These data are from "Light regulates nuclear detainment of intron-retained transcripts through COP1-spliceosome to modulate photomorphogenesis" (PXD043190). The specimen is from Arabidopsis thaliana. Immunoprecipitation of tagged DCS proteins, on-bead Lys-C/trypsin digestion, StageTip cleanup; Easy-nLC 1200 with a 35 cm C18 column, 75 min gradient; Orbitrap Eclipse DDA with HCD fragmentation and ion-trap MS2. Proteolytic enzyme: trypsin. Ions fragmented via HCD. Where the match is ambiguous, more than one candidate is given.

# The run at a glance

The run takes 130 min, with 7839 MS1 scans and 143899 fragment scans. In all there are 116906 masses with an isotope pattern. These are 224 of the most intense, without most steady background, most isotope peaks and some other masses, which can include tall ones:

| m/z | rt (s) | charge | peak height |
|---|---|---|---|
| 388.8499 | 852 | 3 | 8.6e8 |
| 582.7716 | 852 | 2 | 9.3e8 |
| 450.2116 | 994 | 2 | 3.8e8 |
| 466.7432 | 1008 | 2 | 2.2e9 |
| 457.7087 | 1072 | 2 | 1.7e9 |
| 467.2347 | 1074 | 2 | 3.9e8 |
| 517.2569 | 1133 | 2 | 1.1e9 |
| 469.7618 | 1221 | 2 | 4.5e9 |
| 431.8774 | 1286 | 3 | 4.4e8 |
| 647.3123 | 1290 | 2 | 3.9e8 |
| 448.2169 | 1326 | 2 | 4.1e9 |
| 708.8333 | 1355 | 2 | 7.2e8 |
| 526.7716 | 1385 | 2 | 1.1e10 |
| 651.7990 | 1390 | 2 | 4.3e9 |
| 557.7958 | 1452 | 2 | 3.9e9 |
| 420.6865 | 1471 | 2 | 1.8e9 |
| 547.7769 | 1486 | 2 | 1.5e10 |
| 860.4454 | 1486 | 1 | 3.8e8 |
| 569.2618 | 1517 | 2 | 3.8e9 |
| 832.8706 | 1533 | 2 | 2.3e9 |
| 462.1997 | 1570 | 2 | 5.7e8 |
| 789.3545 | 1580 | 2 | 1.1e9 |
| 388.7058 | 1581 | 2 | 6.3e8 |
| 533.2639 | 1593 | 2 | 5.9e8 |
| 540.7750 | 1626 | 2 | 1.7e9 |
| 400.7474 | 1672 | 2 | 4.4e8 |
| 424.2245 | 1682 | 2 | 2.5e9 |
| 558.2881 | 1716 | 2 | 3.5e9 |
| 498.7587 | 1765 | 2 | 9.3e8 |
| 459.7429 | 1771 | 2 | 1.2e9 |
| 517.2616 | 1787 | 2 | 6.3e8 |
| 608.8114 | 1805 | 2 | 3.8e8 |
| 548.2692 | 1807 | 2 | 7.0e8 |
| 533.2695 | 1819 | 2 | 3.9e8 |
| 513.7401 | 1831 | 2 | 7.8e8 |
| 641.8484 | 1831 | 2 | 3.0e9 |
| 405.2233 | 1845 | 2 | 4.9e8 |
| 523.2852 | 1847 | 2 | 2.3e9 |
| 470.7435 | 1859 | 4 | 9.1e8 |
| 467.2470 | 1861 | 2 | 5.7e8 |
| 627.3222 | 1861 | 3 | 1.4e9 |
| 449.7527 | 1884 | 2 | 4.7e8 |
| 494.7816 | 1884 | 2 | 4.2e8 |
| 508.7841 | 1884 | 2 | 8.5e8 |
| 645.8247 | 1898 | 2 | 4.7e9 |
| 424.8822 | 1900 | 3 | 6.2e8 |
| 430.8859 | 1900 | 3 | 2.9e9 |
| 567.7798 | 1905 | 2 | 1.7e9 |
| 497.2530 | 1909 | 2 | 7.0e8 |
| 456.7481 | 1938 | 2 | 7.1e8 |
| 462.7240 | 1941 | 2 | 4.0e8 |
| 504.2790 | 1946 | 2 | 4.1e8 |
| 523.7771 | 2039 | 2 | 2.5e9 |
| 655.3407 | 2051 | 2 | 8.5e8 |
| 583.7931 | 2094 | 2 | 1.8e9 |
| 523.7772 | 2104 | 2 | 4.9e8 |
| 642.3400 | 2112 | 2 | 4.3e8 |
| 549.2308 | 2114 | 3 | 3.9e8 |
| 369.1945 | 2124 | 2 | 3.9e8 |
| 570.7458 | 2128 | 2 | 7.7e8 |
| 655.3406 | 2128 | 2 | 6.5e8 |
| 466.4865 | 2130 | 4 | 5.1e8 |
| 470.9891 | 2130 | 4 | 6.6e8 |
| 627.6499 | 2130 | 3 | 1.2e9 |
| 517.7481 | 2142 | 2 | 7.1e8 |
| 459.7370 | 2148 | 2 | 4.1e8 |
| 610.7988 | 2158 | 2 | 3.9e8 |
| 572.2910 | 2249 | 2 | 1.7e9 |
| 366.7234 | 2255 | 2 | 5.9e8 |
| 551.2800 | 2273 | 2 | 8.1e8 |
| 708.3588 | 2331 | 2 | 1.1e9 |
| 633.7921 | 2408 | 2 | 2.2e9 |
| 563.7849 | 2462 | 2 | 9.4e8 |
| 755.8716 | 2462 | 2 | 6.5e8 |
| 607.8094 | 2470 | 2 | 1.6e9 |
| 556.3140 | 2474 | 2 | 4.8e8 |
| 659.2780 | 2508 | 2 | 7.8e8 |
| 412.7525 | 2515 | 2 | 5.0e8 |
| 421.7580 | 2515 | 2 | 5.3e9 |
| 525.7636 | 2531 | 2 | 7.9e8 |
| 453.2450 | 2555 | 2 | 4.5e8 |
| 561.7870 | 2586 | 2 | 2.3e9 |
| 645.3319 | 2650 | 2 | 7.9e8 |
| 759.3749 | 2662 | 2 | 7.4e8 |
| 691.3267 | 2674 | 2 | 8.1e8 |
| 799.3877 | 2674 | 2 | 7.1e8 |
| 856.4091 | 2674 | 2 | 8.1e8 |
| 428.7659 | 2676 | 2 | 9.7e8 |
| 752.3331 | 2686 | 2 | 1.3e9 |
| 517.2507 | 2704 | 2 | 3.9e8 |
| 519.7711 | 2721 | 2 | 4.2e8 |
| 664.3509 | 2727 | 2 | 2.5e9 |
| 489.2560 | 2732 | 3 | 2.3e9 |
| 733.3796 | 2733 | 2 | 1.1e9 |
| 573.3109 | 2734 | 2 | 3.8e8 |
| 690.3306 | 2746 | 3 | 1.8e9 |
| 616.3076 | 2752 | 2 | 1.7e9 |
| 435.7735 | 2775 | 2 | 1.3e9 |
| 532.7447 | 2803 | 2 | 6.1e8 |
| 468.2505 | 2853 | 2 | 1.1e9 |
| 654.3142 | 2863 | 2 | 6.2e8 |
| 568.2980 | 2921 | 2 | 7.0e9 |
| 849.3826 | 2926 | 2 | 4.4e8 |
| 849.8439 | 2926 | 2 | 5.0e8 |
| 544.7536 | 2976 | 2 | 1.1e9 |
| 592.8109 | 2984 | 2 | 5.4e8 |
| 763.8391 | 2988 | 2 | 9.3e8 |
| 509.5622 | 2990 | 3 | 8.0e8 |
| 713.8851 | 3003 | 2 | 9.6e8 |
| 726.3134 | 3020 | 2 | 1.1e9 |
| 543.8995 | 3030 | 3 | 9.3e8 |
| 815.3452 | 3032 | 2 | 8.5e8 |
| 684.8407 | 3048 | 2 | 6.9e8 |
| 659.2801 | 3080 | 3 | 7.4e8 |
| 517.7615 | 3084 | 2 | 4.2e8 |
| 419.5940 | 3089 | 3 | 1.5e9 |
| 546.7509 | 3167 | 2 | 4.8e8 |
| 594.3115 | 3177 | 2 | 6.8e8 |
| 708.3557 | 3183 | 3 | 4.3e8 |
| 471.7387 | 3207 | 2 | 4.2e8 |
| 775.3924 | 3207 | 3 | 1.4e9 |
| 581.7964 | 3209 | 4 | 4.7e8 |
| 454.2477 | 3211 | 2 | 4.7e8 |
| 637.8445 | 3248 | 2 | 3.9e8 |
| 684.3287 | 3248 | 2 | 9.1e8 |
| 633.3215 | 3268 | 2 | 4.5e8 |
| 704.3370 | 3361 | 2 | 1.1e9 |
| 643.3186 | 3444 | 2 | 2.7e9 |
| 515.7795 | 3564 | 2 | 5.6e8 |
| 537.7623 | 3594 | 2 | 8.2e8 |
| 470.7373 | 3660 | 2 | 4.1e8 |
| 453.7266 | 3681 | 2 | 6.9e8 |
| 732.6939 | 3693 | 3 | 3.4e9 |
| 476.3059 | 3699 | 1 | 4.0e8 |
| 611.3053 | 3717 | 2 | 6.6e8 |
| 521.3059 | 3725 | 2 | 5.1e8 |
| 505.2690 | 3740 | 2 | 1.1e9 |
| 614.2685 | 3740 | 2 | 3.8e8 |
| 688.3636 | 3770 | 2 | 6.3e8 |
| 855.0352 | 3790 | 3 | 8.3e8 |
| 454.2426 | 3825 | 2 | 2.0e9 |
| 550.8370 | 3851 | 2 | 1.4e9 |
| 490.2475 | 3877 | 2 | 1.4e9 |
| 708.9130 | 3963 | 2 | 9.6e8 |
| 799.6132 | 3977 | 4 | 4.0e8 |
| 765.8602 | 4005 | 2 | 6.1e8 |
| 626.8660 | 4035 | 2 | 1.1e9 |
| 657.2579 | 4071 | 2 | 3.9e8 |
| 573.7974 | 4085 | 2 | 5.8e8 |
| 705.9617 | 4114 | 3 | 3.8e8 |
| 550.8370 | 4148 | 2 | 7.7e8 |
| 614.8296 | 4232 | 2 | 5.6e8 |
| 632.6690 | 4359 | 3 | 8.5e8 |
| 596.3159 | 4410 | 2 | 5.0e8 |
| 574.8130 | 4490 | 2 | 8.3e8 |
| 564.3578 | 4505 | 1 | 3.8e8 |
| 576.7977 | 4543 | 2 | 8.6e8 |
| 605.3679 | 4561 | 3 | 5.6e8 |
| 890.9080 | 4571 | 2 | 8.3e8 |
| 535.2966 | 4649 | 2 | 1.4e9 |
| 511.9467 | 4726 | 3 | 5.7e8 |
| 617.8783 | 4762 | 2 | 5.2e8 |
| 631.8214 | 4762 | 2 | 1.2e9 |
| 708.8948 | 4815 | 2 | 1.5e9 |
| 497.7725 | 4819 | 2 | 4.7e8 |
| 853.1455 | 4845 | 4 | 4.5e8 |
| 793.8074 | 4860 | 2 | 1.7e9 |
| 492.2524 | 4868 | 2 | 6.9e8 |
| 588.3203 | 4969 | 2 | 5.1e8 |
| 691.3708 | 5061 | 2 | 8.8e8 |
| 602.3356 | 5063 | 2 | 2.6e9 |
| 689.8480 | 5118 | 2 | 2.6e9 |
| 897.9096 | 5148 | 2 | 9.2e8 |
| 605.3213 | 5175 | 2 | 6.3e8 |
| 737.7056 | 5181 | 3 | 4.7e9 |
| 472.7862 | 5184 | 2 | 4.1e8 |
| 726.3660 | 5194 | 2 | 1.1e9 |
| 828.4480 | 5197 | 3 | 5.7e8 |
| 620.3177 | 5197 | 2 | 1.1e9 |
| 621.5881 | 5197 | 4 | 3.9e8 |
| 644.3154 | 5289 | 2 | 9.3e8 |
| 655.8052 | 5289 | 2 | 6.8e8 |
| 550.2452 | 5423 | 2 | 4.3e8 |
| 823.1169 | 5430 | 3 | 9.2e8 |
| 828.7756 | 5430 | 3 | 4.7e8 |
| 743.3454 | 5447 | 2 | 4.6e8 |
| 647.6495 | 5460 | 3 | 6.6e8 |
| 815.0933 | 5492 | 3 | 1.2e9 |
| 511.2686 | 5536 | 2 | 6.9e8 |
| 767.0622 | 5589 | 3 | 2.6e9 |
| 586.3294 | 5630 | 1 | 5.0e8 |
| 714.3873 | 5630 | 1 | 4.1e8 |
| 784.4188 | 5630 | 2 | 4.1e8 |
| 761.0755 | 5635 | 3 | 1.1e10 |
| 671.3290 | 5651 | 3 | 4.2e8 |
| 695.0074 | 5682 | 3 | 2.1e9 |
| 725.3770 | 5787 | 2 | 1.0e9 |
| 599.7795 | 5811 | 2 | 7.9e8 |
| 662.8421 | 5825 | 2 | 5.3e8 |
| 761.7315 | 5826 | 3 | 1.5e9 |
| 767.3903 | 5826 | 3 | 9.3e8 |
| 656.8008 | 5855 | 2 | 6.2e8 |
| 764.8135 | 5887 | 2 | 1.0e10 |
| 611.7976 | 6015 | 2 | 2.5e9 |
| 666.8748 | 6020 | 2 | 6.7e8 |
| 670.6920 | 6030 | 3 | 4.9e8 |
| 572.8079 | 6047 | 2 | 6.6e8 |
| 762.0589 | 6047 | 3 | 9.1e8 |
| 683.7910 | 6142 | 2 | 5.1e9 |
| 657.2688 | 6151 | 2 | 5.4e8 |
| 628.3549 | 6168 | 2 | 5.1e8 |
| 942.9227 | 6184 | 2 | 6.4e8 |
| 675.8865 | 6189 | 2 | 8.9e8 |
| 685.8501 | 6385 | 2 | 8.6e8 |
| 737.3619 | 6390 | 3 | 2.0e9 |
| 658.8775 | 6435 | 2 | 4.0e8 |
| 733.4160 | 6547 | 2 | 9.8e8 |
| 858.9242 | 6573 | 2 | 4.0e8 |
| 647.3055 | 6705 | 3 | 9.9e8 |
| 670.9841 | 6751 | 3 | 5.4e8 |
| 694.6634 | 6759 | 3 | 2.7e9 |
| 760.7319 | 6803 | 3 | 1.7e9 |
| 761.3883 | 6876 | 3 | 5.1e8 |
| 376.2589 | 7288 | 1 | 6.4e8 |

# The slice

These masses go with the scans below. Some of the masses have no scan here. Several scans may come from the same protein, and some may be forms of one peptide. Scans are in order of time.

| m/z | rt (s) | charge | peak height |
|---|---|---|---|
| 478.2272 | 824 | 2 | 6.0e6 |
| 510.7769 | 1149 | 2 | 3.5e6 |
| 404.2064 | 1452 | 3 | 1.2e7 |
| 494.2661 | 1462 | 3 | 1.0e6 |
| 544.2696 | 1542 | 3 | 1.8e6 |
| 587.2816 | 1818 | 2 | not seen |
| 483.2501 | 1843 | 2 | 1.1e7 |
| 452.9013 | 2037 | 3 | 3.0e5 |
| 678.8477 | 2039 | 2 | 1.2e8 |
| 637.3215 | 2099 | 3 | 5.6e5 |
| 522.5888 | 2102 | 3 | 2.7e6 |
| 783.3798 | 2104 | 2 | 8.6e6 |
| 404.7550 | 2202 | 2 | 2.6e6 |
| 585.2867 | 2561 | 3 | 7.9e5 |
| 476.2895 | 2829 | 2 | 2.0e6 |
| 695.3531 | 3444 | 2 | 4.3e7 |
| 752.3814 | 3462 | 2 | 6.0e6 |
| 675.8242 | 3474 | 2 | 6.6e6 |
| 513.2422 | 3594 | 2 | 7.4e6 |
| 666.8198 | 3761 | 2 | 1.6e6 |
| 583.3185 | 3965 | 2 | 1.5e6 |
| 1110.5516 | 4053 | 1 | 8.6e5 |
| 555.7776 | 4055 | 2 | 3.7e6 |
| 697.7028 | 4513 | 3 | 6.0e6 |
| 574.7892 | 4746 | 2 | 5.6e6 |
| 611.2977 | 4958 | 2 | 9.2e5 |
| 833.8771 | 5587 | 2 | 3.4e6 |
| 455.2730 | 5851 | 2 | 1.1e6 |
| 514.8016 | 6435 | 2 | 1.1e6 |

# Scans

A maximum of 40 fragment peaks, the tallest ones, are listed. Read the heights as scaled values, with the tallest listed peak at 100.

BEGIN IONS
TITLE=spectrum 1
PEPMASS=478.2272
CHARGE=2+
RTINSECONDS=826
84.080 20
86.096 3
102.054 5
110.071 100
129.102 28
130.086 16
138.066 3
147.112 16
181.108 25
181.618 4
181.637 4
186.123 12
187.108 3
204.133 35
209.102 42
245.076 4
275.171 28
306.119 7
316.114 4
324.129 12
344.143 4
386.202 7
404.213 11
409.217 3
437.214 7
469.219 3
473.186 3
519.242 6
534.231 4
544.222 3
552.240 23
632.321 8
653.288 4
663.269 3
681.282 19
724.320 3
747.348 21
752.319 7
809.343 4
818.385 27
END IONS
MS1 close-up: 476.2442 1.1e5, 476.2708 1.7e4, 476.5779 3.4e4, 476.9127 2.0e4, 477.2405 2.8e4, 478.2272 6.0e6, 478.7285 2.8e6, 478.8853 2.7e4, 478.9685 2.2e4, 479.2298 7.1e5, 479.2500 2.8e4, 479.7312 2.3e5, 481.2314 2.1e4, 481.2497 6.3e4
Fragment ions: immonium K-NH3 84.08 | immonium L/I 86.10 | immonium E 102.05 | immonium H 110.07 | y_1-H2O 129.10 | y_1-NH3 130.09 | y_1 147.11 | a_2 181.11 | y_2-H2O 186.12 | y_2-NH3 187.11 | y_2 204.13 | b_2 209.10 | int. DE 245.08 | y_3 275.17 | b_3-H2O 306.12 | int. DEA 316.11 | b_3 324.13 | int. DID 344.14 | y_4-H2O 386.20 | y_4 404.21 | a_4 409.22 | b_4 437.21 | precursor-H2O++ 469.22 | int. DIDE 473.19 | y_5 519.24 | b_5-H2O 534.23 | b_5 552.24 | y_6 632.32 | a_6 653.29 | b_6-H2O 663.27 | b_6 681.28 | a_7 724.32 | y_7 747.35 | b_7 752.32 | b_8 809.34 | y_8 818.39
Proposed peptides:
1. HADIDEAGK - 99%
Source protein: Cytochrome b6-f complex iron-sulfur subunit, chloroplastic (petC, Q9ZR03)

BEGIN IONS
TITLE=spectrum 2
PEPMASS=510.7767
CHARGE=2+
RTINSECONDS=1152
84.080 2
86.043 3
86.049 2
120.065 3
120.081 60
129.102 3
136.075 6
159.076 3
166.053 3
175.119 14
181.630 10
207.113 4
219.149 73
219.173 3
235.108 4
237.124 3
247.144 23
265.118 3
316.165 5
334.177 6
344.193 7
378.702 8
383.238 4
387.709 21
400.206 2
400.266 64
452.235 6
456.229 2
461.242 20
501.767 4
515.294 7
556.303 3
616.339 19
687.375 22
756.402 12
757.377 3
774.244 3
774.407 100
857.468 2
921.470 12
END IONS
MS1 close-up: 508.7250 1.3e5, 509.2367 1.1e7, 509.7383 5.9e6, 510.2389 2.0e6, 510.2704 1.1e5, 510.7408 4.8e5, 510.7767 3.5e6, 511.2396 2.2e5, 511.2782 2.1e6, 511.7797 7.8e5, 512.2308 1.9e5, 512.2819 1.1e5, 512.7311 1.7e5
Fragment ions: immonium K-NH3 84.08 | immonium F 120.08 | int. SA 159.08 | y_1 175.12 | int. FS-CO 207.11 | a_2 219.15 | int. FS 235.11 | b_2 247.14 | b_3-H2O 316.17 | b_3 334.18 | y_6++ 344.19 | y_7-H2O++ 378.70 | y_3-NH3 383.24 | y_7++ 387.71 | y_3 400.27 | y_8-H2O++ 452.24 | y_8++ 461.24 | precursor-H2O++ 501.77 | y_4 515.29 | y_5 616.34 | y_6 687.38 | y_7-H2O 756.40 | y_7-NH3 757.38 | y_7 774.41 | y_8 921.47
Proposed peptides:
1. VFSATDPKR - 99%
Source protein: Probable aquaporin PIP2-6 (PIP2-6, Q9ZV07) (or a close relative)

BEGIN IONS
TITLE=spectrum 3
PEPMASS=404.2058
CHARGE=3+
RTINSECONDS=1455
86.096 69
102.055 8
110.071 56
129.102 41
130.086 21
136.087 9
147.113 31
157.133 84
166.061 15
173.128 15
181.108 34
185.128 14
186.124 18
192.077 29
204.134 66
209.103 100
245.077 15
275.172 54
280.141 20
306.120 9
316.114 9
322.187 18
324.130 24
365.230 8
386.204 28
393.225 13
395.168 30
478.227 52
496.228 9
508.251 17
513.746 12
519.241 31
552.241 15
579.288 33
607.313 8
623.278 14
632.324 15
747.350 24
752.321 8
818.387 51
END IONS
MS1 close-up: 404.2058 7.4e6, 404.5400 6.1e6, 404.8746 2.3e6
Compared with scan 1, the neutral mass is about 255.16 Da heavier. Shared peaks include that scan's y_1, y_2, y_3, y_5, y_6, y_7 and y_8. Shifted by that mass: scan 1's b_3 to 579.29 (b_6 here).
Fragment ions: immonium L/I 86.10 | immonium E 102.06 | immonium H 110.07 | y_1-H2O 129.10 | y_1-NH3 130.09 | y_1 147.11 | a_2 157.13 | int. AH-CO 181.11 | b_2 185.13 | y_2-H2O 186.12 | y_2 204.13 | int. AH 209.10 | int. DE 245.08 | y_3 275.17 | int. AHA 280.14 | int. DEA 316.11 | int. LAH 322.19 | int. HAD 324.13 | a_4 365.23 | y_4-H2O 386.20 | b_4 393.23 | int. AHAD 395.17 | y_9++ 478.23 | y_10++ 513.75 | y_5 519.24 | b_6 579.29 | y_6 632.32 | y_7 747.35 | y_8 818.39
Proposed peptides:
1. ALAHADIDEAGK - 99%
Source protein: Cytochrome b6-f complex iron-sulfur subunit, chloroplastic (petC, Q9ZR03)

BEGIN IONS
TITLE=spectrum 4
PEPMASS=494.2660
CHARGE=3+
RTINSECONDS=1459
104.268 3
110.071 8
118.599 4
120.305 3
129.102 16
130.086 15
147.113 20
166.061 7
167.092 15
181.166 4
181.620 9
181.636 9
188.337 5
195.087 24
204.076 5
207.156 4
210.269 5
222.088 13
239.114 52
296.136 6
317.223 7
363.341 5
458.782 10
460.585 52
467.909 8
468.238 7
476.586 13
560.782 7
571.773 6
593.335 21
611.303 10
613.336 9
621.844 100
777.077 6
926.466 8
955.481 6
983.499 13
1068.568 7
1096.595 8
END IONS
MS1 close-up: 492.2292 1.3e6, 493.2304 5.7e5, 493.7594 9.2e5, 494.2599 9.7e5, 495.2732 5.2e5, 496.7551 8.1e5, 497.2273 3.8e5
Fragment ions: immonium H 110.07 | y_1-H2O 129.10 | y_1-NH3 130.09 | y_1 147.11 | int. HG-CO 167.09 | int. HG 195.09 | b_2 239.11 | b_3 296.14 | y_8++ 458.78 | y_13+++ 460.59 | b_9++ 468.24 | y_11++ 593.34 | b_12++ 611.30 | y_12-NH3++ 613.34 | y_12++ 621.84
Proposed peptides:
1. THGPGDRTLTQGLK - 99%
Source protein: Cytochrome b6-f complex iron-sulfur subunit, chloroplastic (petC, Q9ZR03)

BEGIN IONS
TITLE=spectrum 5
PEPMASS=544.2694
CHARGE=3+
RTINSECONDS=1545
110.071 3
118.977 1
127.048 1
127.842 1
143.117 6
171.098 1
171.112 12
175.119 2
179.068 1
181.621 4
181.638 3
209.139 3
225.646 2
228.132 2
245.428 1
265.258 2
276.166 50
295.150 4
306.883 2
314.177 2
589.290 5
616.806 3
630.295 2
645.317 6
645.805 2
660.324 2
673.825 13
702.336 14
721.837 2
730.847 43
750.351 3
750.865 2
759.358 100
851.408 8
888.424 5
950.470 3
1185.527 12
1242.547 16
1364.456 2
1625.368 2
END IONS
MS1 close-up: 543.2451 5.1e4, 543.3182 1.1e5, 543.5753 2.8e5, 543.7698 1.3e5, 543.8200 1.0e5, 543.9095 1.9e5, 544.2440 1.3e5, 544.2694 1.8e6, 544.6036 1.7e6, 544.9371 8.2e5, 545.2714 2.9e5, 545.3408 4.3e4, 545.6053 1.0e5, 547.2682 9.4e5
Fragment ions: a_2 143.12 | b_2 171.11 | y_1 175.12 | b_3 228.13 | y_2 276.17 | y_5++ 295.15 | y_5 589.29 | y_11++ 616.81 | y_12++ 645.32 | y_6 660.32 | y_13++ 673.83 | y_14++ 702.34 | y_15-H2O++ 721.84 | y_15++ 730.85 | y_16-H2O++ 750.35 | y_16++ 759.36 | y_8 888.42
Proposed peptides:
1. LGGGGGSTRPMAPTDTR - 99%
Source protein: Zinc finger CCCH domain-containing protein 63 (ZFWD2, Q9FNZ1)

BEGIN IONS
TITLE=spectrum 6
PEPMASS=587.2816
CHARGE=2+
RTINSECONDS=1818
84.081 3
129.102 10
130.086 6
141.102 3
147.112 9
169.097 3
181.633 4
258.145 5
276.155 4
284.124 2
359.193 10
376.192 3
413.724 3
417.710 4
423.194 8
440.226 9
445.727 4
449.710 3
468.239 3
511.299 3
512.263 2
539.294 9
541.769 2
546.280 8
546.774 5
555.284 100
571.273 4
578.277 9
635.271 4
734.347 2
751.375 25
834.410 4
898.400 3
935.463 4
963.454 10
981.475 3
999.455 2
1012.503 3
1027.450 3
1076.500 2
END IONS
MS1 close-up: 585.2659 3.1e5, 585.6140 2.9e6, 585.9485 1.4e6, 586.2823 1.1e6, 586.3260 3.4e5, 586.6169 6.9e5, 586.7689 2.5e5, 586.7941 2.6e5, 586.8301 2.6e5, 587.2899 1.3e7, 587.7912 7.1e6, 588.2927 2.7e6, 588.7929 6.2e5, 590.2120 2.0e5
Fragment ions: immonium K-NH3 84.08 | y_1-H2O 129.10 | y_1-NH3 130.09 | a_2 141.10 | y_1 147.11 | b_2 169.10 | y_2-H2O 258.15 | y_2 276.16 | b_3 284.12 | y_3-CH4SO 359.19 | b_7++ 376.19 | y_7-CH4SO++ 413.72 | y_3 423.19 | b_4 440.23 | y_7++ 445.73 | b_8++ 449.71 | a_5 511.30 | b_5 539.29 | precursor-CH4SO++ 555.28 | y_5-CH4SO 571.27 | precursor-H2O++ 578.28 | y_5 635.27 | y_6 734.35 | b_7 751.38 | b_8-CH4SO 834.41 | b_8 898.40 | b_9-CH4SO 963.45 | a_9 999.46 | y_9-CH4SO 1012.50 | b_9 1027.45 | y_9 1076.50
Proposed peptides:
1. PADRVPDM[+15.9949]EK - 99%
Source protein: Cytochrome b6-f complex iron-sulfur subunit, chloroplastic (petC, Q9ZR03)

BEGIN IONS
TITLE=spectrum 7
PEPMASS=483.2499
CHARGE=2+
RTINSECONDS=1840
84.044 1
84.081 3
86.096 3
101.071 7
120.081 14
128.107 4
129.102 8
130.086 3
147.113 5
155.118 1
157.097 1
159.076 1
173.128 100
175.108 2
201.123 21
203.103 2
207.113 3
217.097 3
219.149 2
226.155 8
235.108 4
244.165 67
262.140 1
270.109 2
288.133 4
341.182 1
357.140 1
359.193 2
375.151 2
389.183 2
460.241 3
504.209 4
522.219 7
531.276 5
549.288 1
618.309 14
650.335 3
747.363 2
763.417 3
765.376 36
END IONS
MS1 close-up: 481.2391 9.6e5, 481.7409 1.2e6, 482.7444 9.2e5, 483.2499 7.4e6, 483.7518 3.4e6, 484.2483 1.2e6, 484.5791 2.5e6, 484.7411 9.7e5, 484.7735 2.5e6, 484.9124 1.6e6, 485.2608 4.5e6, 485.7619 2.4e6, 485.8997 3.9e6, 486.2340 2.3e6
Fragment ions: immonium K-NH3 84.08 | immonium F 120.08 | y_1-H2O 129.10 | y_1-NH3 130.09 | y_1 147.11 | int. SA 159.08 | a_2 173.13 | b_2 201.12 | int. FS-CO 207.11 | int. FS-H2O 217.10 | y_2-H2O 226.16 | int. FS 235.11 | y_2 244.17 | y_3-H2O 341.18 | y_3 359.19 | int. SATD 375.15 | y_4 460.24 | y_5 531.28 | y_6 618.31 | y_7-H2O 747.36 | y_7 765.38
Proposed peptides:
1. TVFSATDPK - 99%
Source protein: Probable aquaporin PIP2-6 (PIP2-6, Q9ZV07) (or a close relative)

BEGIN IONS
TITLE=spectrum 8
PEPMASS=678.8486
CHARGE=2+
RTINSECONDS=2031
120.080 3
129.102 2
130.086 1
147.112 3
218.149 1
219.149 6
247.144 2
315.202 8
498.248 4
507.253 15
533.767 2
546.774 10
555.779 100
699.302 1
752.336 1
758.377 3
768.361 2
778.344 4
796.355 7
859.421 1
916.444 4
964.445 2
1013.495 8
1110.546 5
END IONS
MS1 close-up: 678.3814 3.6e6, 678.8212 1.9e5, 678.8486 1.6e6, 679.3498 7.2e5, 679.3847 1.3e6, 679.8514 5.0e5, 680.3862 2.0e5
Fragment ions: immonium F 120.08 | y_1-H2O 129.10 | y_1-NH3 130.09 | y_1 147.11 | y_2 218.15 | a_2 219.15 | b_2 247.14 | y_3 315.20 | y_13-H2O++ 498.25 | y_13++ 507.25 | y_14-H2O++ 546.77 | y_14++ 555.78 | y_10 758.38 | y_11 859.42 | y_12 916.44 | y_13 1013.50 | y_14 1110.55
Proposed peptides:
1. FVPPGTGGGGGGTPAK - 99%
Source protein: Cytochrome b6-f complex iron-sulfur subunit, chloroplastic (petC, Q9ZR03)

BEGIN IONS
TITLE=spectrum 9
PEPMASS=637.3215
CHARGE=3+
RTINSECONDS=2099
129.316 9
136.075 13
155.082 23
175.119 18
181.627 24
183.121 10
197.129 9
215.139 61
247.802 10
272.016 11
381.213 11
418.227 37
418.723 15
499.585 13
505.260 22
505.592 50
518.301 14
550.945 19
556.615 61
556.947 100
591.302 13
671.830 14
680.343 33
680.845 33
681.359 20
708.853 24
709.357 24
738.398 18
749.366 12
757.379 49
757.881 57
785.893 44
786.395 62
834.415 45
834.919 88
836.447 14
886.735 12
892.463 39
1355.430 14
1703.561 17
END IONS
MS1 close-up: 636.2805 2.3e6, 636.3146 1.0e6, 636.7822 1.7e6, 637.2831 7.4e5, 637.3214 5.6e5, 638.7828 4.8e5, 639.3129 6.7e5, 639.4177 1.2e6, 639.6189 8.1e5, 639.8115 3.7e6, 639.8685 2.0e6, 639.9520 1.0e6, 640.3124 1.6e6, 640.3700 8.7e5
Fragment ions: immonium Y 136.08 | y_1 175.12 | a_2 215.14 | y_7++ 418.23 | y_4 518.30 | y_17+++ 556.62 | y_17+++ isotope 556.95 | y_13-NH3++ 671.83 | y_13++ 680.34 | y_13++ isotope 680.85 | y_14++ 708.85 | y_14++ isotope 709.36 | y_15++ 757.38 | y_15++ isotope 757.88 | y_16++ 785.89 | y_16++ isotope 786.40 | y_17++ 834.42 | y_17++ isotope 834.92 | y_8 892.46
Proposed peptides:
1. ELPGPGPGQGQGPGYTNKR - 99%
Source protein: Zinc finger CCCH domain-containing protein 63 (ZFWD2, Q9FNZ1)

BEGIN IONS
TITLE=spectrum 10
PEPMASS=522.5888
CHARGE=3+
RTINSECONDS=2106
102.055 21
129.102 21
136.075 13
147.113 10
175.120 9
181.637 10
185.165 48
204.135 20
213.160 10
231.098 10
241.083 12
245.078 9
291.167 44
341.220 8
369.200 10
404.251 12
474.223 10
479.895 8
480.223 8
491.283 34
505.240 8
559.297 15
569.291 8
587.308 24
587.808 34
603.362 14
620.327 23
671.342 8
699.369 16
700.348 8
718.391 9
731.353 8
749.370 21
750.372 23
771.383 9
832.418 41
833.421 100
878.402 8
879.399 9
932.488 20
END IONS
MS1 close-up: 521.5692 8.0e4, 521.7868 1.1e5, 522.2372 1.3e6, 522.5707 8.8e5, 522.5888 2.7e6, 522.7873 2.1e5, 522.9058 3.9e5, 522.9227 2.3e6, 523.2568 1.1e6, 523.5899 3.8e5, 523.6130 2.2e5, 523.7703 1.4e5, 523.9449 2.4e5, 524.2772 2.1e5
Fragment ions: immonium E 102.06 | y_1-H2O 129.10 | y_1 147.11 | y_2 204.14 | y_3 291.17 | y_4 404.25 | b_4 474.22 | y_5 491.28 | b_5-H2O 569.29 | b_5 587.31 | y_6 620.33 | y_7-H2O 731.35 | y_7 749.37
Proposed peptides:
1. TKDELTEEESLSGK - 99%
Source protein: Probable aquaporin PIP2-6 (PIP2-6, Q9ZV07)

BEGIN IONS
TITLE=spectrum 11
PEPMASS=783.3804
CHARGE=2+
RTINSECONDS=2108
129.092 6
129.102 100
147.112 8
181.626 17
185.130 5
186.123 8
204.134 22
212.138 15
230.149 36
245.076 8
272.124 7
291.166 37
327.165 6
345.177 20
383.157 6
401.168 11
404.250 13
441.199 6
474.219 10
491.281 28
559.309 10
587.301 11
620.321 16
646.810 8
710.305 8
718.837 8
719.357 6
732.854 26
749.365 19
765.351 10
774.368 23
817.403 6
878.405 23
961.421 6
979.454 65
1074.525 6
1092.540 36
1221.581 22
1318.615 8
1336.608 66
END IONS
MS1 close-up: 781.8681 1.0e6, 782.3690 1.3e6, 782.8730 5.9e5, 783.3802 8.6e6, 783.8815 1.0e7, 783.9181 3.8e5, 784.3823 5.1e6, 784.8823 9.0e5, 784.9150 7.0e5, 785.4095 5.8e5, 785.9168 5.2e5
Same neutral mass as scan 10, at another charge and at about the same time. The peaks in common include scan 10's b_5, y_1, y_2, y_3, y_4, y_5, y_6 and y_7.
Fragment ions: y_1-H2O 129.10 | y_1 147.11 | y_2-H2O 186.12 | y_2 204.13 | b_2-H2O 212.14 | b_2 230.15 | int. DE 245.08 | y_3 291.17 | b_3-H2O 327.17 | b_3 345.18 | y_4 404.25 | b_4 474.22 | y_5 491.28 | a_5 559.31 | b_5 587.30 | y_6 620.32 | y_13++ 732.85 | y_7 749.37 | precursor-H2O++ 774.37 | y_8 878.41 | y_9 979.45 | y_10-H2O 1074.53 | y_10 1092.54 | y_11 1221.58 | y_12 1336.61
Proposed peptides:
1. TKDELTEEESLSGK - 99%
Source protein: Probable aquaporin PIP2-6 (PIP2-6, Q9ZV07)

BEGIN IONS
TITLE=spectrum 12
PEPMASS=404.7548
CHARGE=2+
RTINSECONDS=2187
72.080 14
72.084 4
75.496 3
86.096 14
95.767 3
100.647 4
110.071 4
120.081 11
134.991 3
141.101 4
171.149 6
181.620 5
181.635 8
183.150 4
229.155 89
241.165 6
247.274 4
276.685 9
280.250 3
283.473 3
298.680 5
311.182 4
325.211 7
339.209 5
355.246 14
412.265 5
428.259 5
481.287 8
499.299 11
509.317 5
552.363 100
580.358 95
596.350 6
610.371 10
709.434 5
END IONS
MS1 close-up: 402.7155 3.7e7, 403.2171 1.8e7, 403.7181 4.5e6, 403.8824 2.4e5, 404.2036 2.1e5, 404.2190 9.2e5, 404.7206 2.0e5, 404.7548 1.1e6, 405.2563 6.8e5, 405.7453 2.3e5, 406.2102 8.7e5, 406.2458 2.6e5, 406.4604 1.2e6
Fragment ions: immonium V 72.08 | immonium L/I 86.10 | a_2 171.15 | y_2 229.16 | int. RGP 311.18 | b_7++ 339.21 | b_3 355.25 | b_4 412.27 | b_5 509.32 | a_6 552.36 | b_6 580.36 | y_6 610.37 | y_7 709.43
Proposed peptides:
1. VVRGPAPL - 99%
Source protein: Cytochrome b6-f complex iron-sulfur subunit, chloroplastic (petC, Q9ZR03)

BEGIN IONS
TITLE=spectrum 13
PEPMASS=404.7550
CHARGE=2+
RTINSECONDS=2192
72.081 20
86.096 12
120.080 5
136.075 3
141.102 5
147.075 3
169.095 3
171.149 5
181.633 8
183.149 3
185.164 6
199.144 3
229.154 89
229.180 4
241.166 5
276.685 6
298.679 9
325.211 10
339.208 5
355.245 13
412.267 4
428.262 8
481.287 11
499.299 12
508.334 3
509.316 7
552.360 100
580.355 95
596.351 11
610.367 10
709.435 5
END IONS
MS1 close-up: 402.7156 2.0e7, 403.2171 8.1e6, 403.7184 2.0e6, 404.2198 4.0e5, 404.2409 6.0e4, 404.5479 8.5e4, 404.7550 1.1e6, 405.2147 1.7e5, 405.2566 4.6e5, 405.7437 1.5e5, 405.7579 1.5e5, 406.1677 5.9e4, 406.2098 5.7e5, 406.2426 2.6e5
The same precursor as scan 12 and at about the same time. The peaks in common include scan 12's b_3, b_4, b_5, b_6, b_7++, y_2, y_6 and y_7.
Fragment ions: immonium V 72.08 | immonium L/I 86.10 | int. PA-CO 141.10 | int. PA 169.10 | a_2 171.15 | b_2 199.14 | y_2 229.15 | b_7++ 339.21 | b_3 355.25 | b_4 412.27 | b_5 509.32 | a_6 552.36 | b_6 580.36 | y_6 610.37 | y_7 709.44
Proposed peptides:
1. VVRGPAPL - 99%
Source protein: Cytochrome b6-f complex iron-sulfur subunit, chloroplastic (petC, Q9ZR03)

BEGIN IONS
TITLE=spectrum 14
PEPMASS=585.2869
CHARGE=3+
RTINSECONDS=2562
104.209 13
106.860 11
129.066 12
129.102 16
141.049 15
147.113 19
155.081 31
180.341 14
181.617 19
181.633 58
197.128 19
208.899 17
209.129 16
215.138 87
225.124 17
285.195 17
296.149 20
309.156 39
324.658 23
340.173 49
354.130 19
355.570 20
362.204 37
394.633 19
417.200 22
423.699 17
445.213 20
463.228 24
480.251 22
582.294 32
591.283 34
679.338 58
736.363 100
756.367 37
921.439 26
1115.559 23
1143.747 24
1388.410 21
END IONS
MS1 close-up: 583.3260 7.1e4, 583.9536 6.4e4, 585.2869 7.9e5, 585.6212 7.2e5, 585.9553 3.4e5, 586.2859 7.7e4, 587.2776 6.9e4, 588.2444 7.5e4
Compared with scan 9, the neutral mass is about 156.10 Da lighter. Shifted by that mass, divided by the ion's charge: that scan's y_4 to 362.20 (y_3 here), y_7++ to 340.17 (y_6++ here), y_8 to 736.36 (y_7 here), y_17++ to 756.37 (y_16++ here).
Fragment ions: y_1-H2O 129.10 | y_1 147.11 | int. PG 155.08 | a_2 215.14 | b_2-H2O 225.12 | int. PGPG 309.16 | y_6++ 340.17 | y_3 362.20 | int. PGPGPG 463.23 | y_5 582.29 | y_6 679.34 | y_7 736.36 | y_16++ 756.37 | y_9 921.44
Proposed peptides:
1. ELPGPGPGQGQGPGYTNK - 90%
Source protein: Zinc finger CCCH domain-containing protein 63 (ZFWD2, Q9FNZ1)

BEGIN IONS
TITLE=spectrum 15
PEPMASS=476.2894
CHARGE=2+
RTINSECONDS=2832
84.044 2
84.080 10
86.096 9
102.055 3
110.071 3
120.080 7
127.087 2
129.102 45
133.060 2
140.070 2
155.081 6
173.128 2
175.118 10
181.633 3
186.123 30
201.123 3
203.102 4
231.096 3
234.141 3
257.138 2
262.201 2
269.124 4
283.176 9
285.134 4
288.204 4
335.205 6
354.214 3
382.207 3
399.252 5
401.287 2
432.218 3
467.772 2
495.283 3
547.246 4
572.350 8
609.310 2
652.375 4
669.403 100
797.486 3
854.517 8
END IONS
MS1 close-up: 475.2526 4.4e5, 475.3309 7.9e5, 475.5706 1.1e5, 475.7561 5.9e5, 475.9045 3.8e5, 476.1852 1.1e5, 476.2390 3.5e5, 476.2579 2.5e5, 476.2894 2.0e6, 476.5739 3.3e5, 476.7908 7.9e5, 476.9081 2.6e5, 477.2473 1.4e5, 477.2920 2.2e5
Fragment ions: immonium K-NH3 84.08 | immonium L/I 86.10 | a_2 127.09 | b_2 155.08 | y_1 175.12 | int. GK 186.12 | int. PGN 269.12 | b_3 283.18 | y_2 288.20 | y_6++ 335.21 | int. PGNL 382.21 | y_7++ 399.25 | y_3 401.29 | precursor-NH3++ 467.77 | y_5 572.35 | y_6-NH3 652.38 | y_6 669.40 | y_8 854.52
Proposed peptides:
1. PGKPGNLLR - 99%
Source protein: Large ribosomal subunit protein uL3c (RPL3A, Q9SKX4)

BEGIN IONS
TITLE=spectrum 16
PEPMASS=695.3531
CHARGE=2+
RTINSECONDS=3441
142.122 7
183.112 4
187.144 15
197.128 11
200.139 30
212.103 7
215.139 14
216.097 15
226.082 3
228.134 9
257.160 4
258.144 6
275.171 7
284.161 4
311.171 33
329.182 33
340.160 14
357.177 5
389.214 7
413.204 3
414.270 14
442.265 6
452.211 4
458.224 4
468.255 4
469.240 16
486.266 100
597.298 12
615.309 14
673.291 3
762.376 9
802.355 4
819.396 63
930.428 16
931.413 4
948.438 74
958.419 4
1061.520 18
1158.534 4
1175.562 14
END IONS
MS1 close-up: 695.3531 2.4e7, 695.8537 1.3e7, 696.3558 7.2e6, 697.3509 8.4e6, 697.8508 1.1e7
Fragment ions: a_2 187.14 | b_2-H2O 197.13 | int. NI-CO 200.14 | int. PN 212.10 | b_2 215.14 | int. TN 216.10 | int. NI 228.13 | y_2-H2O 257.16 | y_2-NH3 258.14 | y_2 275.17 | b_3-H2O 311.17 | b_3 329.18 | int. PNQ 340.16 | int. NIE 357.18 | y_3 389.21 | a_4 414.27 | b_4 442.27 | int. TNIE 458.22 | y_4-H2O 468.26 | y_4-NH3 469.24 | y_4 486.27 | y_5-H2O 597.30 | y_5 615.31 | y_6 762.38 | y_7 819.40 | y_8-H2O 930.43 | y_8-NH3 931.41 | y_8 948.44 | y_9 1061.52 | y_10-NH3 1158.53 | y_10 1175.56
Proposed peptides:
1. LTNIEGFEPNQK - 99%
Source protein: Large ribosomal subunit protein uL3c (RPL3A, Q9SKX4)

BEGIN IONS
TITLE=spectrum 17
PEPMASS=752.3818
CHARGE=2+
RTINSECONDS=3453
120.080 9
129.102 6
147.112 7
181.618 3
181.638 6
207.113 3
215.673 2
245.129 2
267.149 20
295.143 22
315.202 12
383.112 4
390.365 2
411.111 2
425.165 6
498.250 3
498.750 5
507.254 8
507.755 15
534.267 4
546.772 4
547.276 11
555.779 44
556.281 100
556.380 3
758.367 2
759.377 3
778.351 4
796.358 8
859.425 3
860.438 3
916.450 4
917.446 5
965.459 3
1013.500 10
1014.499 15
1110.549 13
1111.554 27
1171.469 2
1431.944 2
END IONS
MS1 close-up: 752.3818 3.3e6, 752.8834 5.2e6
Compared with scan 8, this peptide measures about 147.07 Da heavier. Shared peaks include that scan's y_1, y_3, y_11, y_12, y_13, y_13++, y_14 and y_14++.
Fragment ions: immonium F 120.08 | y_1-H2O 129.10 | y_1 147.11 | a_2 267.15 | b_2 295.14 | y_3 315.20 | y_13-H2O++ 498.25 | y_13++ 507.25 | y_14-H2O++ 546.77 | y_14++ 555.78 | y_11 859.43 | y_12 916.45 | b_10 917.45 | y_13 1013.50 | y_14 1110.55
Proposed peptides:
1. FFVPPGTGGGGGGTPAK - 99%
Source protein: Cytochrome b6-f complex iron-sulfur subunit, chloroplastic (petC, Q9ZR03)

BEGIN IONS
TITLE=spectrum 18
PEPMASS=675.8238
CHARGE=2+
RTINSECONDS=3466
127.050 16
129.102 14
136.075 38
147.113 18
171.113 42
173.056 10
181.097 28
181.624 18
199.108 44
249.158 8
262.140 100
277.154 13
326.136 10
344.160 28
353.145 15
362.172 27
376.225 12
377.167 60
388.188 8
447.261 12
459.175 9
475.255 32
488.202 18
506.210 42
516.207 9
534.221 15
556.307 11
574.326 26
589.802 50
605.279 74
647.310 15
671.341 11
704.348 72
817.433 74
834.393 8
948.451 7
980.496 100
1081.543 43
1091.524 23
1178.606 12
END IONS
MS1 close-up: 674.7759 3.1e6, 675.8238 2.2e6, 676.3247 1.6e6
Fragment ions: y_1-H2O 129.10 | immonium Y 136.08 | y_1 147.11 | int. PT-CO 171.11 | b_2 173.06 | int. PT-H2O 181.10 | int. PT 199.11 | int. YL-CO 249.16 | y_2 262.14 | int. YL 277.15 | int. PTY-H2O 344.16 | b_4-H2O 353.15 | int. PTY 362.17 | int. YLV 376.23 | y_3 377.17 | int. VEN[+0.9840]D 459.18 | int. PTYL 475.26 | y_4-H2O 488.20 | y_4 506.21 | b_5-H2O 516.21 | b_5 534.22 | int. PTYLV 574.33 | y_10++ 589.80 | y_5 605.28 | b_6 647.31 | y_6 704.35 | y_7 817.43 | y_8 980.50 | y_9 1081.54 | y_10 1178.61
Proposed peptides:
1. GDPTYLVVEN[+0.9840]DK - 99%
Source protein: Cytochrome b6-f complex iron-sulfur subunit, chloroplastic (petC, Q9ZR03)

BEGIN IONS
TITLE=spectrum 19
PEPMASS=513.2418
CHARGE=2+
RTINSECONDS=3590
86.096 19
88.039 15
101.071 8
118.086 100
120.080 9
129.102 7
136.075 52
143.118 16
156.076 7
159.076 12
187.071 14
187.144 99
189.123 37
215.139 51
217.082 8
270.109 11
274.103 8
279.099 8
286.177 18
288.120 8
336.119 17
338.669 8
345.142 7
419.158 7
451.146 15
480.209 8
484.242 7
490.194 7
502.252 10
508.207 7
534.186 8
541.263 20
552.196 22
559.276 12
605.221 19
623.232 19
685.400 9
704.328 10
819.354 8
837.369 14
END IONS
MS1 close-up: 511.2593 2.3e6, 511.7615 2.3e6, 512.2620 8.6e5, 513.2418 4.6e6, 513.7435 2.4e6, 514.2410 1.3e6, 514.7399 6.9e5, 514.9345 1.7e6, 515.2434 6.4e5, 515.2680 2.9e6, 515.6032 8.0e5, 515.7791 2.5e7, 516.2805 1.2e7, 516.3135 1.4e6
Fragment ions: immonium L/I 86.10 | immonium D 88.04 | y_1 118.09 | immonium Y 136.08 | int. DA-CO 159.08 | int. DA 187.07 | a_2 187.14 | y_2 189.12 | b_2 215.14 | int. TD 217.08 | int. ATD-H2O 270.11 | int. TDG 274.10 | int. YD 279.10 | b_3 286.18 | int. ATD 288.12 | int. DGY 336.12 | int. ATDG 345.14 | int. DGYD 451.15 | b_5-H2O 484.24 | b_5 502.25 | b_6-H2O 541.26 | b_6 559.28 | b_7-H2O 704.33 | b_8-H2O 819.35 | b_8 837.37
Proposed peptides:
1. TLATDGYDAV - 99%
Source protein: Large ribosomal subunit protein uL3c (RPL3A, Q9SKX4)

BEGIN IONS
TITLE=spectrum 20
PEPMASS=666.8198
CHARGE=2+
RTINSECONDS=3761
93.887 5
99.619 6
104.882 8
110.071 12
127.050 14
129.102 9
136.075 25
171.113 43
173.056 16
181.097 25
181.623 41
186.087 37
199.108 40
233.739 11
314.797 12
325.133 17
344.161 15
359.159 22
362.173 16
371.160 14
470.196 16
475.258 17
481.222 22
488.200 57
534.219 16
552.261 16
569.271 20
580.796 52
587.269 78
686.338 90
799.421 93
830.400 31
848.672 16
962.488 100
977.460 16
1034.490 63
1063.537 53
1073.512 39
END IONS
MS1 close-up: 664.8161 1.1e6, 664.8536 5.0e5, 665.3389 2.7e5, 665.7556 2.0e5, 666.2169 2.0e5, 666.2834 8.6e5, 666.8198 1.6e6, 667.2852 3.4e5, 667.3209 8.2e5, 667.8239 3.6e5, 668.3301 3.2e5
Compared with scan 18, this peptide measures about 18.01 Da lighter. Shared peaks include that scan's b_2 and b_5. Shifted by that mass: scan 18's y_3 to 359.16, y_4 to 488.20, y_5 to 587.27, y_6 to 686.34, y_7 to 799.42.
Fragment ions: y_1-H2O 129.10 | immonium Y 136.08 | int. PT-CO 171.11 | b_2 173.06 | int. PT-H2O 181.10 | int. PT 199.11 | int. PTY-H2O 344.16 | y_3 359.16 | int. PTY 362.17 | b_4 371.16 | y_4-H2O 470.20 | int. PTYL 475.26 | y_4 488.20 | b_5 534.22 | y_10++ 580.80 | y_5 587.27 | y_6 686.34 | y_7 799.42 | y_8 962.49 | y_9 1063.54
Proposed peptides:
1. GDPTYLVVEN[-17.0265]DK - 75%
Source protein: Cytochrome b6-f complex iron-sulfur subunit, chloroplastic (petC, Q9ZR03), if the peptide is right

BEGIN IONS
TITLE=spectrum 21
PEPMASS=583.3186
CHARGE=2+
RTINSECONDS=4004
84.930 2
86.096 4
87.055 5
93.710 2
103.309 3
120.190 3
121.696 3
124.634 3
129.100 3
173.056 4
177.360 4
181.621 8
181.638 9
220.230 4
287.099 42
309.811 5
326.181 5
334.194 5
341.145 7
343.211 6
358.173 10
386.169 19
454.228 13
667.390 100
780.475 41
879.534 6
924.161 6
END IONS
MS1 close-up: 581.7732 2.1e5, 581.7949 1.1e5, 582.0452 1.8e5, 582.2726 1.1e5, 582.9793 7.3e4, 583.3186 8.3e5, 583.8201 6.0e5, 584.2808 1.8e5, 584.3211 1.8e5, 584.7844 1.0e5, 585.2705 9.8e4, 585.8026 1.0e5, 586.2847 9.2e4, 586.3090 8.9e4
Fragment ions: immonium L/I 86.10 | immonium N 87.06 | b_2 173.06 | b_3 287.10 | y_3-NH3 326.18 | y_6++ 334.19 | y_3 343.21 | a_4 358.17 | b_4 386.17 | y_6 667.39 | y_7 780.48 | y_8 879.53
Proposed peptides:
1. DGNVLPNLPAR - 99%
Source protein: Calcium-transporting ATPase 2, endoplasmic reticulum-type (ECA2, O23087)

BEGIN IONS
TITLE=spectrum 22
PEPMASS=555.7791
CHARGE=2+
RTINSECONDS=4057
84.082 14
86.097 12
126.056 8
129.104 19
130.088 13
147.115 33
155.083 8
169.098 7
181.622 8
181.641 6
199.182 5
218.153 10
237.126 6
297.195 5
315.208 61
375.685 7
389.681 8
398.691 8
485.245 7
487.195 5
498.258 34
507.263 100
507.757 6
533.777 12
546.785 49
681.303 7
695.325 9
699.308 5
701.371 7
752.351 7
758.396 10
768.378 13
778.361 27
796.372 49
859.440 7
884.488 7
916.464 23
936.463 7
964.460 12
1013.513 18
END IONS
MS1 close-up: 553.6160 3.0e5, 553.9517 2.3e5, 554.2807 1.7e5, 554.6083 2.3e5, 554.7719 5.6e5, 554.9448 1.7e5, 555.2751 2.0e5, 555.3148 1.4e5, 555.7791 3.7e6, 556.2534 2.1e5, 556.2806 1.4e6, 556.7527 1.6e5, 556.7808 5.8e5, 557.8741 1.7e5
Against scan 8, this peptide measures about 246.14 Da lighter. The peaks in common include that scan's y_1, y_2, y_3, y_11, y_12, y_13 and y_13++.
Fragment ions: immonium K-NH3 84.08 | y_1-H2O 129.10 | y_1-NH3 130.09 | y_1 147.12 | int. PG 155.08 | int. PA 169.10 | y_2 218.15 | y_3-H2O 297.20 | y_3 315.21 | y_13-H2O++ 498.26 | y_13++ 507.26 | precursor-H2O++ 546.79 | b_10 695.33 | y_9 701.37 | y_10 758.40 | a_11 768.38 | b_11-H2O 778.36 | b_11 796.37 | y_11 859.44 | y_12 916.46 | a_13 936.46 | b_13 964.46 | y_13 1013.51
Proposed peptides:
1. PPGTGGGGGGTPAK - 99%
Source protein: Cytochrome b6-f complex iron-sulfur subunit, chloroplastic (petC, Q9ZR03)

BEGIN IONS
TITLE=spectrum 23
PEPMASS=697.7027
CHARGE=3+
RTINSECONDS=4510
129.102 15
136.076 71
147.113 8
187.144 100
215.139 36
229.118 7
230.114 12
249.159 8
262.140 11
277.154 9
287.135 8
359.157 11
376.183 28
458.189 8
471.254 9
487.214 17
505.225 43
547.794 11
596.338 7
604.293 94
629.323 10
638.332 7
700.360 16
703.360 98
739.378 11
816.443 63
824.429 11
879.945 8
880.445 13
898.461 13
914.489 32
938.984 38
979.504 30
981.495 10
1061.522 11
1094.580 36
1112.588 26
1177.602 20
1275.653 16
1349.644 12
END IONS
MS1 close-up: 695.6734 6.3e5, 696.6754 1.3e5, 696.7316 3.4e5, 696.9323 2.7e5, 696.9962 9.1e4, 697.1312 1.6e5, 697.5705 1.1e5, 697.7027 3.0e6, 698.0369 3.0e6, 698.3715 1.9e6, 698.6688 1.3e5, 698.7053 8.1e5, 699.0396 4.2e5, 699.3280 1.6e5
Fragment ions: y_1-H2O 129.10 | immonium Y 136.08 | y_1 147.11 | a_2 187.14 | b_2 215.14 | int. VE 229.12 | int. TQ 230.11 | int. YL-CO 249.16 | y_2 262.14 | int. YL 277.15 | int. TQG 287.14 | y_3-NH3 359.16 | y_3 376.18 | int. VEND 458.19 | y_4-H2O 487.21 | y_4 505.23 | b_11-H2O++ 547.79 | b_6-H2O 596.34 | y_5 604.29 | b_12-H2O++ 629.32 | b_12++ 638.33 | y_6 703.36 | y_13++ 739.38 | y_7 816.44 | y_15++ 824.43 | y_16-NH3++ 879.95 | y_16-NH3++ isotope 880.45 | b_9 914.49 | y_17++ 938.98 | y_8 979.50 | b_11-H2O 1094.58 | b_11 1112.59 | y_10 1177.60 | b_12 1275.65 | y_12 1349.64
Proposed peptides:
1. TLTQGLKGDPTYLVVENDK - 99%
Source protein: Cytochrome b6-f complex iron-sulfur subunit, chloroplastic (petC, Q9ZR03)

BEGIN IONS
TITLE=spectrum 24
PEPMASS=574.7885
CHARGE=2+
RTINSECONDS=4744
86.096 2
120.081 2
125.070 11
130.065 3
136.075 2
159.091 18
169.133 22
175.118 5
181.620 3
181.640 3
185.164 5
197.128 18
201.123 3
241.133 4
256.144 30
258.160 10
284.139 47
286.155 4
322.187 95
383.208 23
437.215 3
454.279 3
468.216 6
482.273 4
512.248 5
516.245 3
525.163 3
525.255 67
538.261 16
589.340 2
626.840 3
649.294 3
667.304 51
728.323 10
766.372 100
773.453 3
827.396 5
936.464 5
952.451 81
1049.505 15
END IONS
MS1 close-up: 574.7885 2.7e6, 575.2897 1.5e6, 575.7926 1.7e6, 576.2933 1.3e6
Fragment ions: immonium F 120.08 | immonium W 159.09 | a_2 169.13 | y_1 175.12 | b_2 197.13 | int. PW-CO 256.14 | int. WV-CO 258.16 | int. PW 284.14 | int. WV 286.16 | y_2 322.19 | b_3 383.21 | y_3 437.22 | a_4 454.28 | y_7-NH3++ 468.22 | b_4 482.27 | int. PWVE 512.25 | y_8-H2O++ 516.25 | y_8++ 525.26 | y_4 538.26 | y_5-H2O 649.29 | y_5 667.30 | int. PWVETD 728.32 | y_6 766.37 | b_7 827.40 | y_7 952.45 | y_8 1049.51
Proposed peptides:
1. VPWVETDFR - 99%
Source protein: Cytochrome b6-f complex iron-sulfur subunit, chloroplastic (petC, Q9ZR03)

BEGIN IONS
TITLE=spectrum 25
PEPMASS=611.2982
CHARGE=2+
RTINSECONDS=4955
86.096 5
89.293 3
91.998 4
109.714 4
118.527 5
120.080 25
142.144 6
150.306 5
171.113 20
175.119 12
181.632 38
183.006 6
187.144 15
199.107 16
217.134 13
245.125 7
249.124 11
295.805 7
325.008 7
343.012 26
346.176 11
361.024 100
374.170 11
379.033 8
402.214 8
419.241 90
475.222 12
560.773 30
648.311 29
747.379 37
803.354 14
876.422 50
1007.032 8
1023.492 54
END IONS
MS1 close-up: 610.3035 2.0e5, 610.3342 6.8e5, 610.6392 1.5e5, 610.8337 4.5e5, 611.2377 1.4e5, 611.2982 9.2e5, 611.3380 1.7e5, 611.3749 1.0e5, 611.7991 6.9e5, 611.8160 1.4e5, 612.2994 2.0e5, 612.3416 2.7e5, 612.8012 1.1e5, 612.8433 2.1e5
Fragment ions: immonium F 120.08 | a_2 171.11 | y_1 175.12 | b_2 199.11 | b_3 346.18 | int. PFE 374.17 | y_3-NH3 402.21 | y_3 419.24 | b_4 475.22 | y_9++ 560.77 | y_5 648.31 | y_6 747.38 | b_7 803.35 | y_7 876.42 | y_8 1023.49
Proposed peptides:
1. TPFEVNDPFR - 99%
Source protein: Bifunctional fucokinase/GDP-fucose pyrophosphorylase (FKGP, Q9LNJ9)

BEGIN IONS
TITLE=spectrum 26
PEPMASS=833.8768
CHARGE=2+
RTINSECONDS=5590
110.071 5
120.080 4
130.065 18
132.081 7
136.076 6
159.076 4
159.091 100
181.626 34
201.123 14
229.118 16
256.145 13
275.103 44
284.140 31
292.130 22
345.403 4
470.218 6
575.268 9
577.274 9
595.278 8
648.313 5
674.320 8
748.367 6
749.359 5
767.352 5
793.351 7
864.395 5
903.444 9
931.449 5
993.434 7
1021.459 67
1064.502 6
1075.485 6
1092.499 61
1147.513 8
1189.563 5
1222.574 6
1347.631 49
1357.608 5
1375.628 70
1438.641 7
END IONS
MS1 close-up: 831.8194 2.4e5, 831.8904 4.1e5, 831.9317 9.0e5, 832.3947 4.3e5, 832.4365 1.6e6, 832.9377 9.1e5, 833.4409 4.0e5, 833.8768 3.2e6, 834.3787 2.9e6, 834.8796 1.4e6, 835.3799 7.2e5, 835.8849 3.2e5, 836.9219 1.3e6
Fragment ions: immonium F 120.08 | int. TG 159.08 | immonium W 159.09 | a_2 201.12 | b_2 229.12 | int. PW-CO 256.15 | int. PW 284.14 | y_2 292.13 | int. PWW 470.22 | y_4 575.27 | b_11++ 595.28 | b_6 748.37 | b_9 1021.46 | a_10 1064.50 | y_9 1075.49 | b_10 1092.50 | b_11 1189.56 | y_10 1222.57 | a_12 1347.63 | b_12-H2O 1357.61 | b_12 1375.63 | y_12 1438.64
Proposed peptides:
1. VETDFRTGDAPWWS - 99%
Source protein: Cytochrome b6-f complex iron-sulfur subunit, chloroplastic (petC, Q9ZR03)

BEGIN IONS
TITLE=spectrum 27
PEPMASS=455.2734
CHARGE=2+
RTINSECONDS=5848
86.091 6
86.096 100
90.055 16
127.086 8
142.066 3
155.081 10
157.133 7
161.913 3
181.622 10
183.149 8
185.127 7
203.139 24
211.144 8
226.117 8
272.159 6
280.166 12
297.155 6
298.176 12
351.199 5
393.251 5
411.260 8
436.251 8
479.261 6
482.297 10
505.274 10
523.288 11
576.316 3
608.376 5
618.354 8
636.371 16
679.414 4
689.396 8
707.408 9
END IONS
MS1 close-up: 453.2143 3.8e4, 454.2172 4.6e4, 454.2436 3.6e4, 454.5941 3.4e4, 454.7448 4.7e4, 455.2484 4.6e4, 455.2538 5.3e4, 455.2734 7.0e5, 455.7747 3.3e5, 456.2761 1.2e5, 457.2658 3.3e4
Fragment ions: immonium L/I 86.10 | y_1 90.06 | a_2 127.09 | b_2 155.08 | int. PL-CO 183.15 | y_2-H2O 185.13 | y_2 203.14 | int. PL 211.14 | b_3 226.12 | int. SLA 272.16 | int. PLS-H2O 280.17 | int. PLS 298.18 | int. PLSL 411.26 | b_5 436.25 | int. PLSLA 482.30 | b_6-H2O 505.27 | b_6 523.29 | a_7 608.38 | b_7-H2O 618.35 | b_7 636.37 | a_8 679.41 | b_8-H2O 689.40 | b_8 707.41
Proposed peptides:
1. GPAPLSLALA - 99%
Source protein: Cytochrome b6-f complex iron-sulfur subunit, chloroplastic (petC, Q9ZR03)

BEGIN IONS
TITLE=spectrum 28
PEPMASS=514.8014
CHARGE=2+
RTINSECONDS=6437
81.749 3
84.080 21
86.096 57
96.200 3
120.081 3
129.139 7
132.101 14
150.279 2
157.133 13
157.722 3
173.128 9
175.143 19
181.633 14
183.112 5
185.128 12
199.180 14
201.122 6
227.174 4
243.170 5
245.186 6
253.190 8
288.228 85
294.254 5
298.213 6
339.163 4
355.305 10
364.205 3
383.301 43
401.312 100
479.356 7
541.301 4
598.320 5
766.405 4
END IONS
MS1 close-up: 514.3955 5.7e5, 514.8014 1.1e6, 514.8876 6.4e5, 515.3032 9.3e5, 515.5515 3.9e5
Fragment ions: no ion series assigned
Proposed peptides: no confident match

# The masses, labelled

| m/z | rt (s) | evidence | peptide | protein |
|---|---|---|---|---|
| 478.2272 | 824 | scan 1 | HADIDEAGK | petC |
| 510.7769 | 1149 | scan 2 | VFSATDPKR | PIP2-6 (or a close relative) |
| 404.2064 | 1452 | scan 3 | ALAHADIDEAGK | petC |
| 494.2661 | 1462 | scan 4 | THGPGDRTLTQGLK | petC |
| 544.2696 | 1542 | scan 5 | LGGGGGSTRPMAPTDTR | ZFWD2 |
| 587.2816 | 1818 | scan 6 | PADRVPDM[+15.9949]EK | petC |
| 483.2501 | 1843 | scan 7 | TVFSATDPK | PIP2-6 (or a close relative) |
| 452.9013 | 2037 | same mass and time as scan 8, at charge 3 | FVPPGTGGGGGGTPAK | petC |
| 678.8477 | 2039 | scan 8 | FVPPGTGGGGGGTPAK | petC |
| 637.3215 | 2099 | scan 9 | ELPGPGPGQGQGPGYTNKR | ZFWD2 |
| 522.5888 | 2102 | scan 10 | TKDELTEEESLSGK | PIP2-6 |
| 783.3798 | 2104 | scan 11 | TKDELTEEESLSGK | PIP2-6 |
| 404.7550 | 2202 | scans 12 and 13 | VVRGPAPL | petC |
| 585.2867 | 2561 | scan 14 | ELPGPGPGQGQGPGYTNK | ZFWD2 |
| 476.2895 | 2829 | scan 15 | PGKPGNLLR | RPL3A |
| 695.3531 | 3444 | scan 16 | LTNIEGFEPNQK | RPL3A |
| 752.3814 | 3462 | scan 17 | FFVPPGTGGGGGGTPAK | petC |
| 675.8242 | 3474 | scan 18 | GDPTYLVVEN[+0.9840]DK | petC |
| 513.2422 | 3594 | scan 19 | TLATDGYDAV | RPL3A |
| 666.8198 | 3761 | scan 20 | GDPTYLVVEN[-17.0265]DK (uncertain) | petC, if the peptide is right |
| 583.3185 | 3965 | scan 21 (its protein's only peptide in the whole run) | DGNVLPNLPAR | ECA2 (rests on one peptide) |
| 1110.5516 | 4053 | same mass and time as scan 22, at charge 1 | PPGTGGGGGGTPAK | petC |
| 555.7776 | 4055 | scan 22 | PPGTGGGGGGTPAK | petC |
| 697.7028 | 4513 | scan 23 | TLTQGLKGDPTYLVVENDK | petC |
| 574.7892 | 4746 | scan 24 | VPWVETDFR | petC |
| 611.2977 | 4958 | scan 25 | TPFEVNDPFR | FKGP |
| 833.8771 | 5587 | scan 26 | VETDFRTGDAPWWS | petC |
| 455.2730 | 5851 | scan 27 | GPAPLSLALA | petC |
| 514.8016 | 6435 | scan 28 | not assigned | - |

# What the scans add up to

- Scans 1, 3, 4, 6, 8, 12, 13, 17, 18, 22, 23, 24, 26 and 27: 13 peptides of Cytochrome b6-f complex iron-sulfur subunit, chloroplastic (petC, Q9ZR03). These scans cover residues 55-64, 90-106, 121-146, 188-209 and 213-229 of its 229 residues. Scan 20 may belong here too.
- Scans 2, 7, 10 and 11: 3 peptides of Probable aquaporin PIP2-6 (PIP2-6, Q9ZV07). These scans cover residues 2-15 and 183-192 of its 289 residues. 2 of the peptides could also come from a close relative.
- Scans 5, 9 and 14: 3 peptides of Zinc finger CCCH domain-containing protein 63 (ZFWD2, Q9FNZ1). These scans cover residues 16-32 and 55-73 of its 443 residues.
- Scans 15, 16 and 19: 3 peptides of Large ribosomal subunit protein uL3c (RPL3A, Q9SKX4). These scans cover residues 94-103, 139-150 and 249-257 of its 271 residues.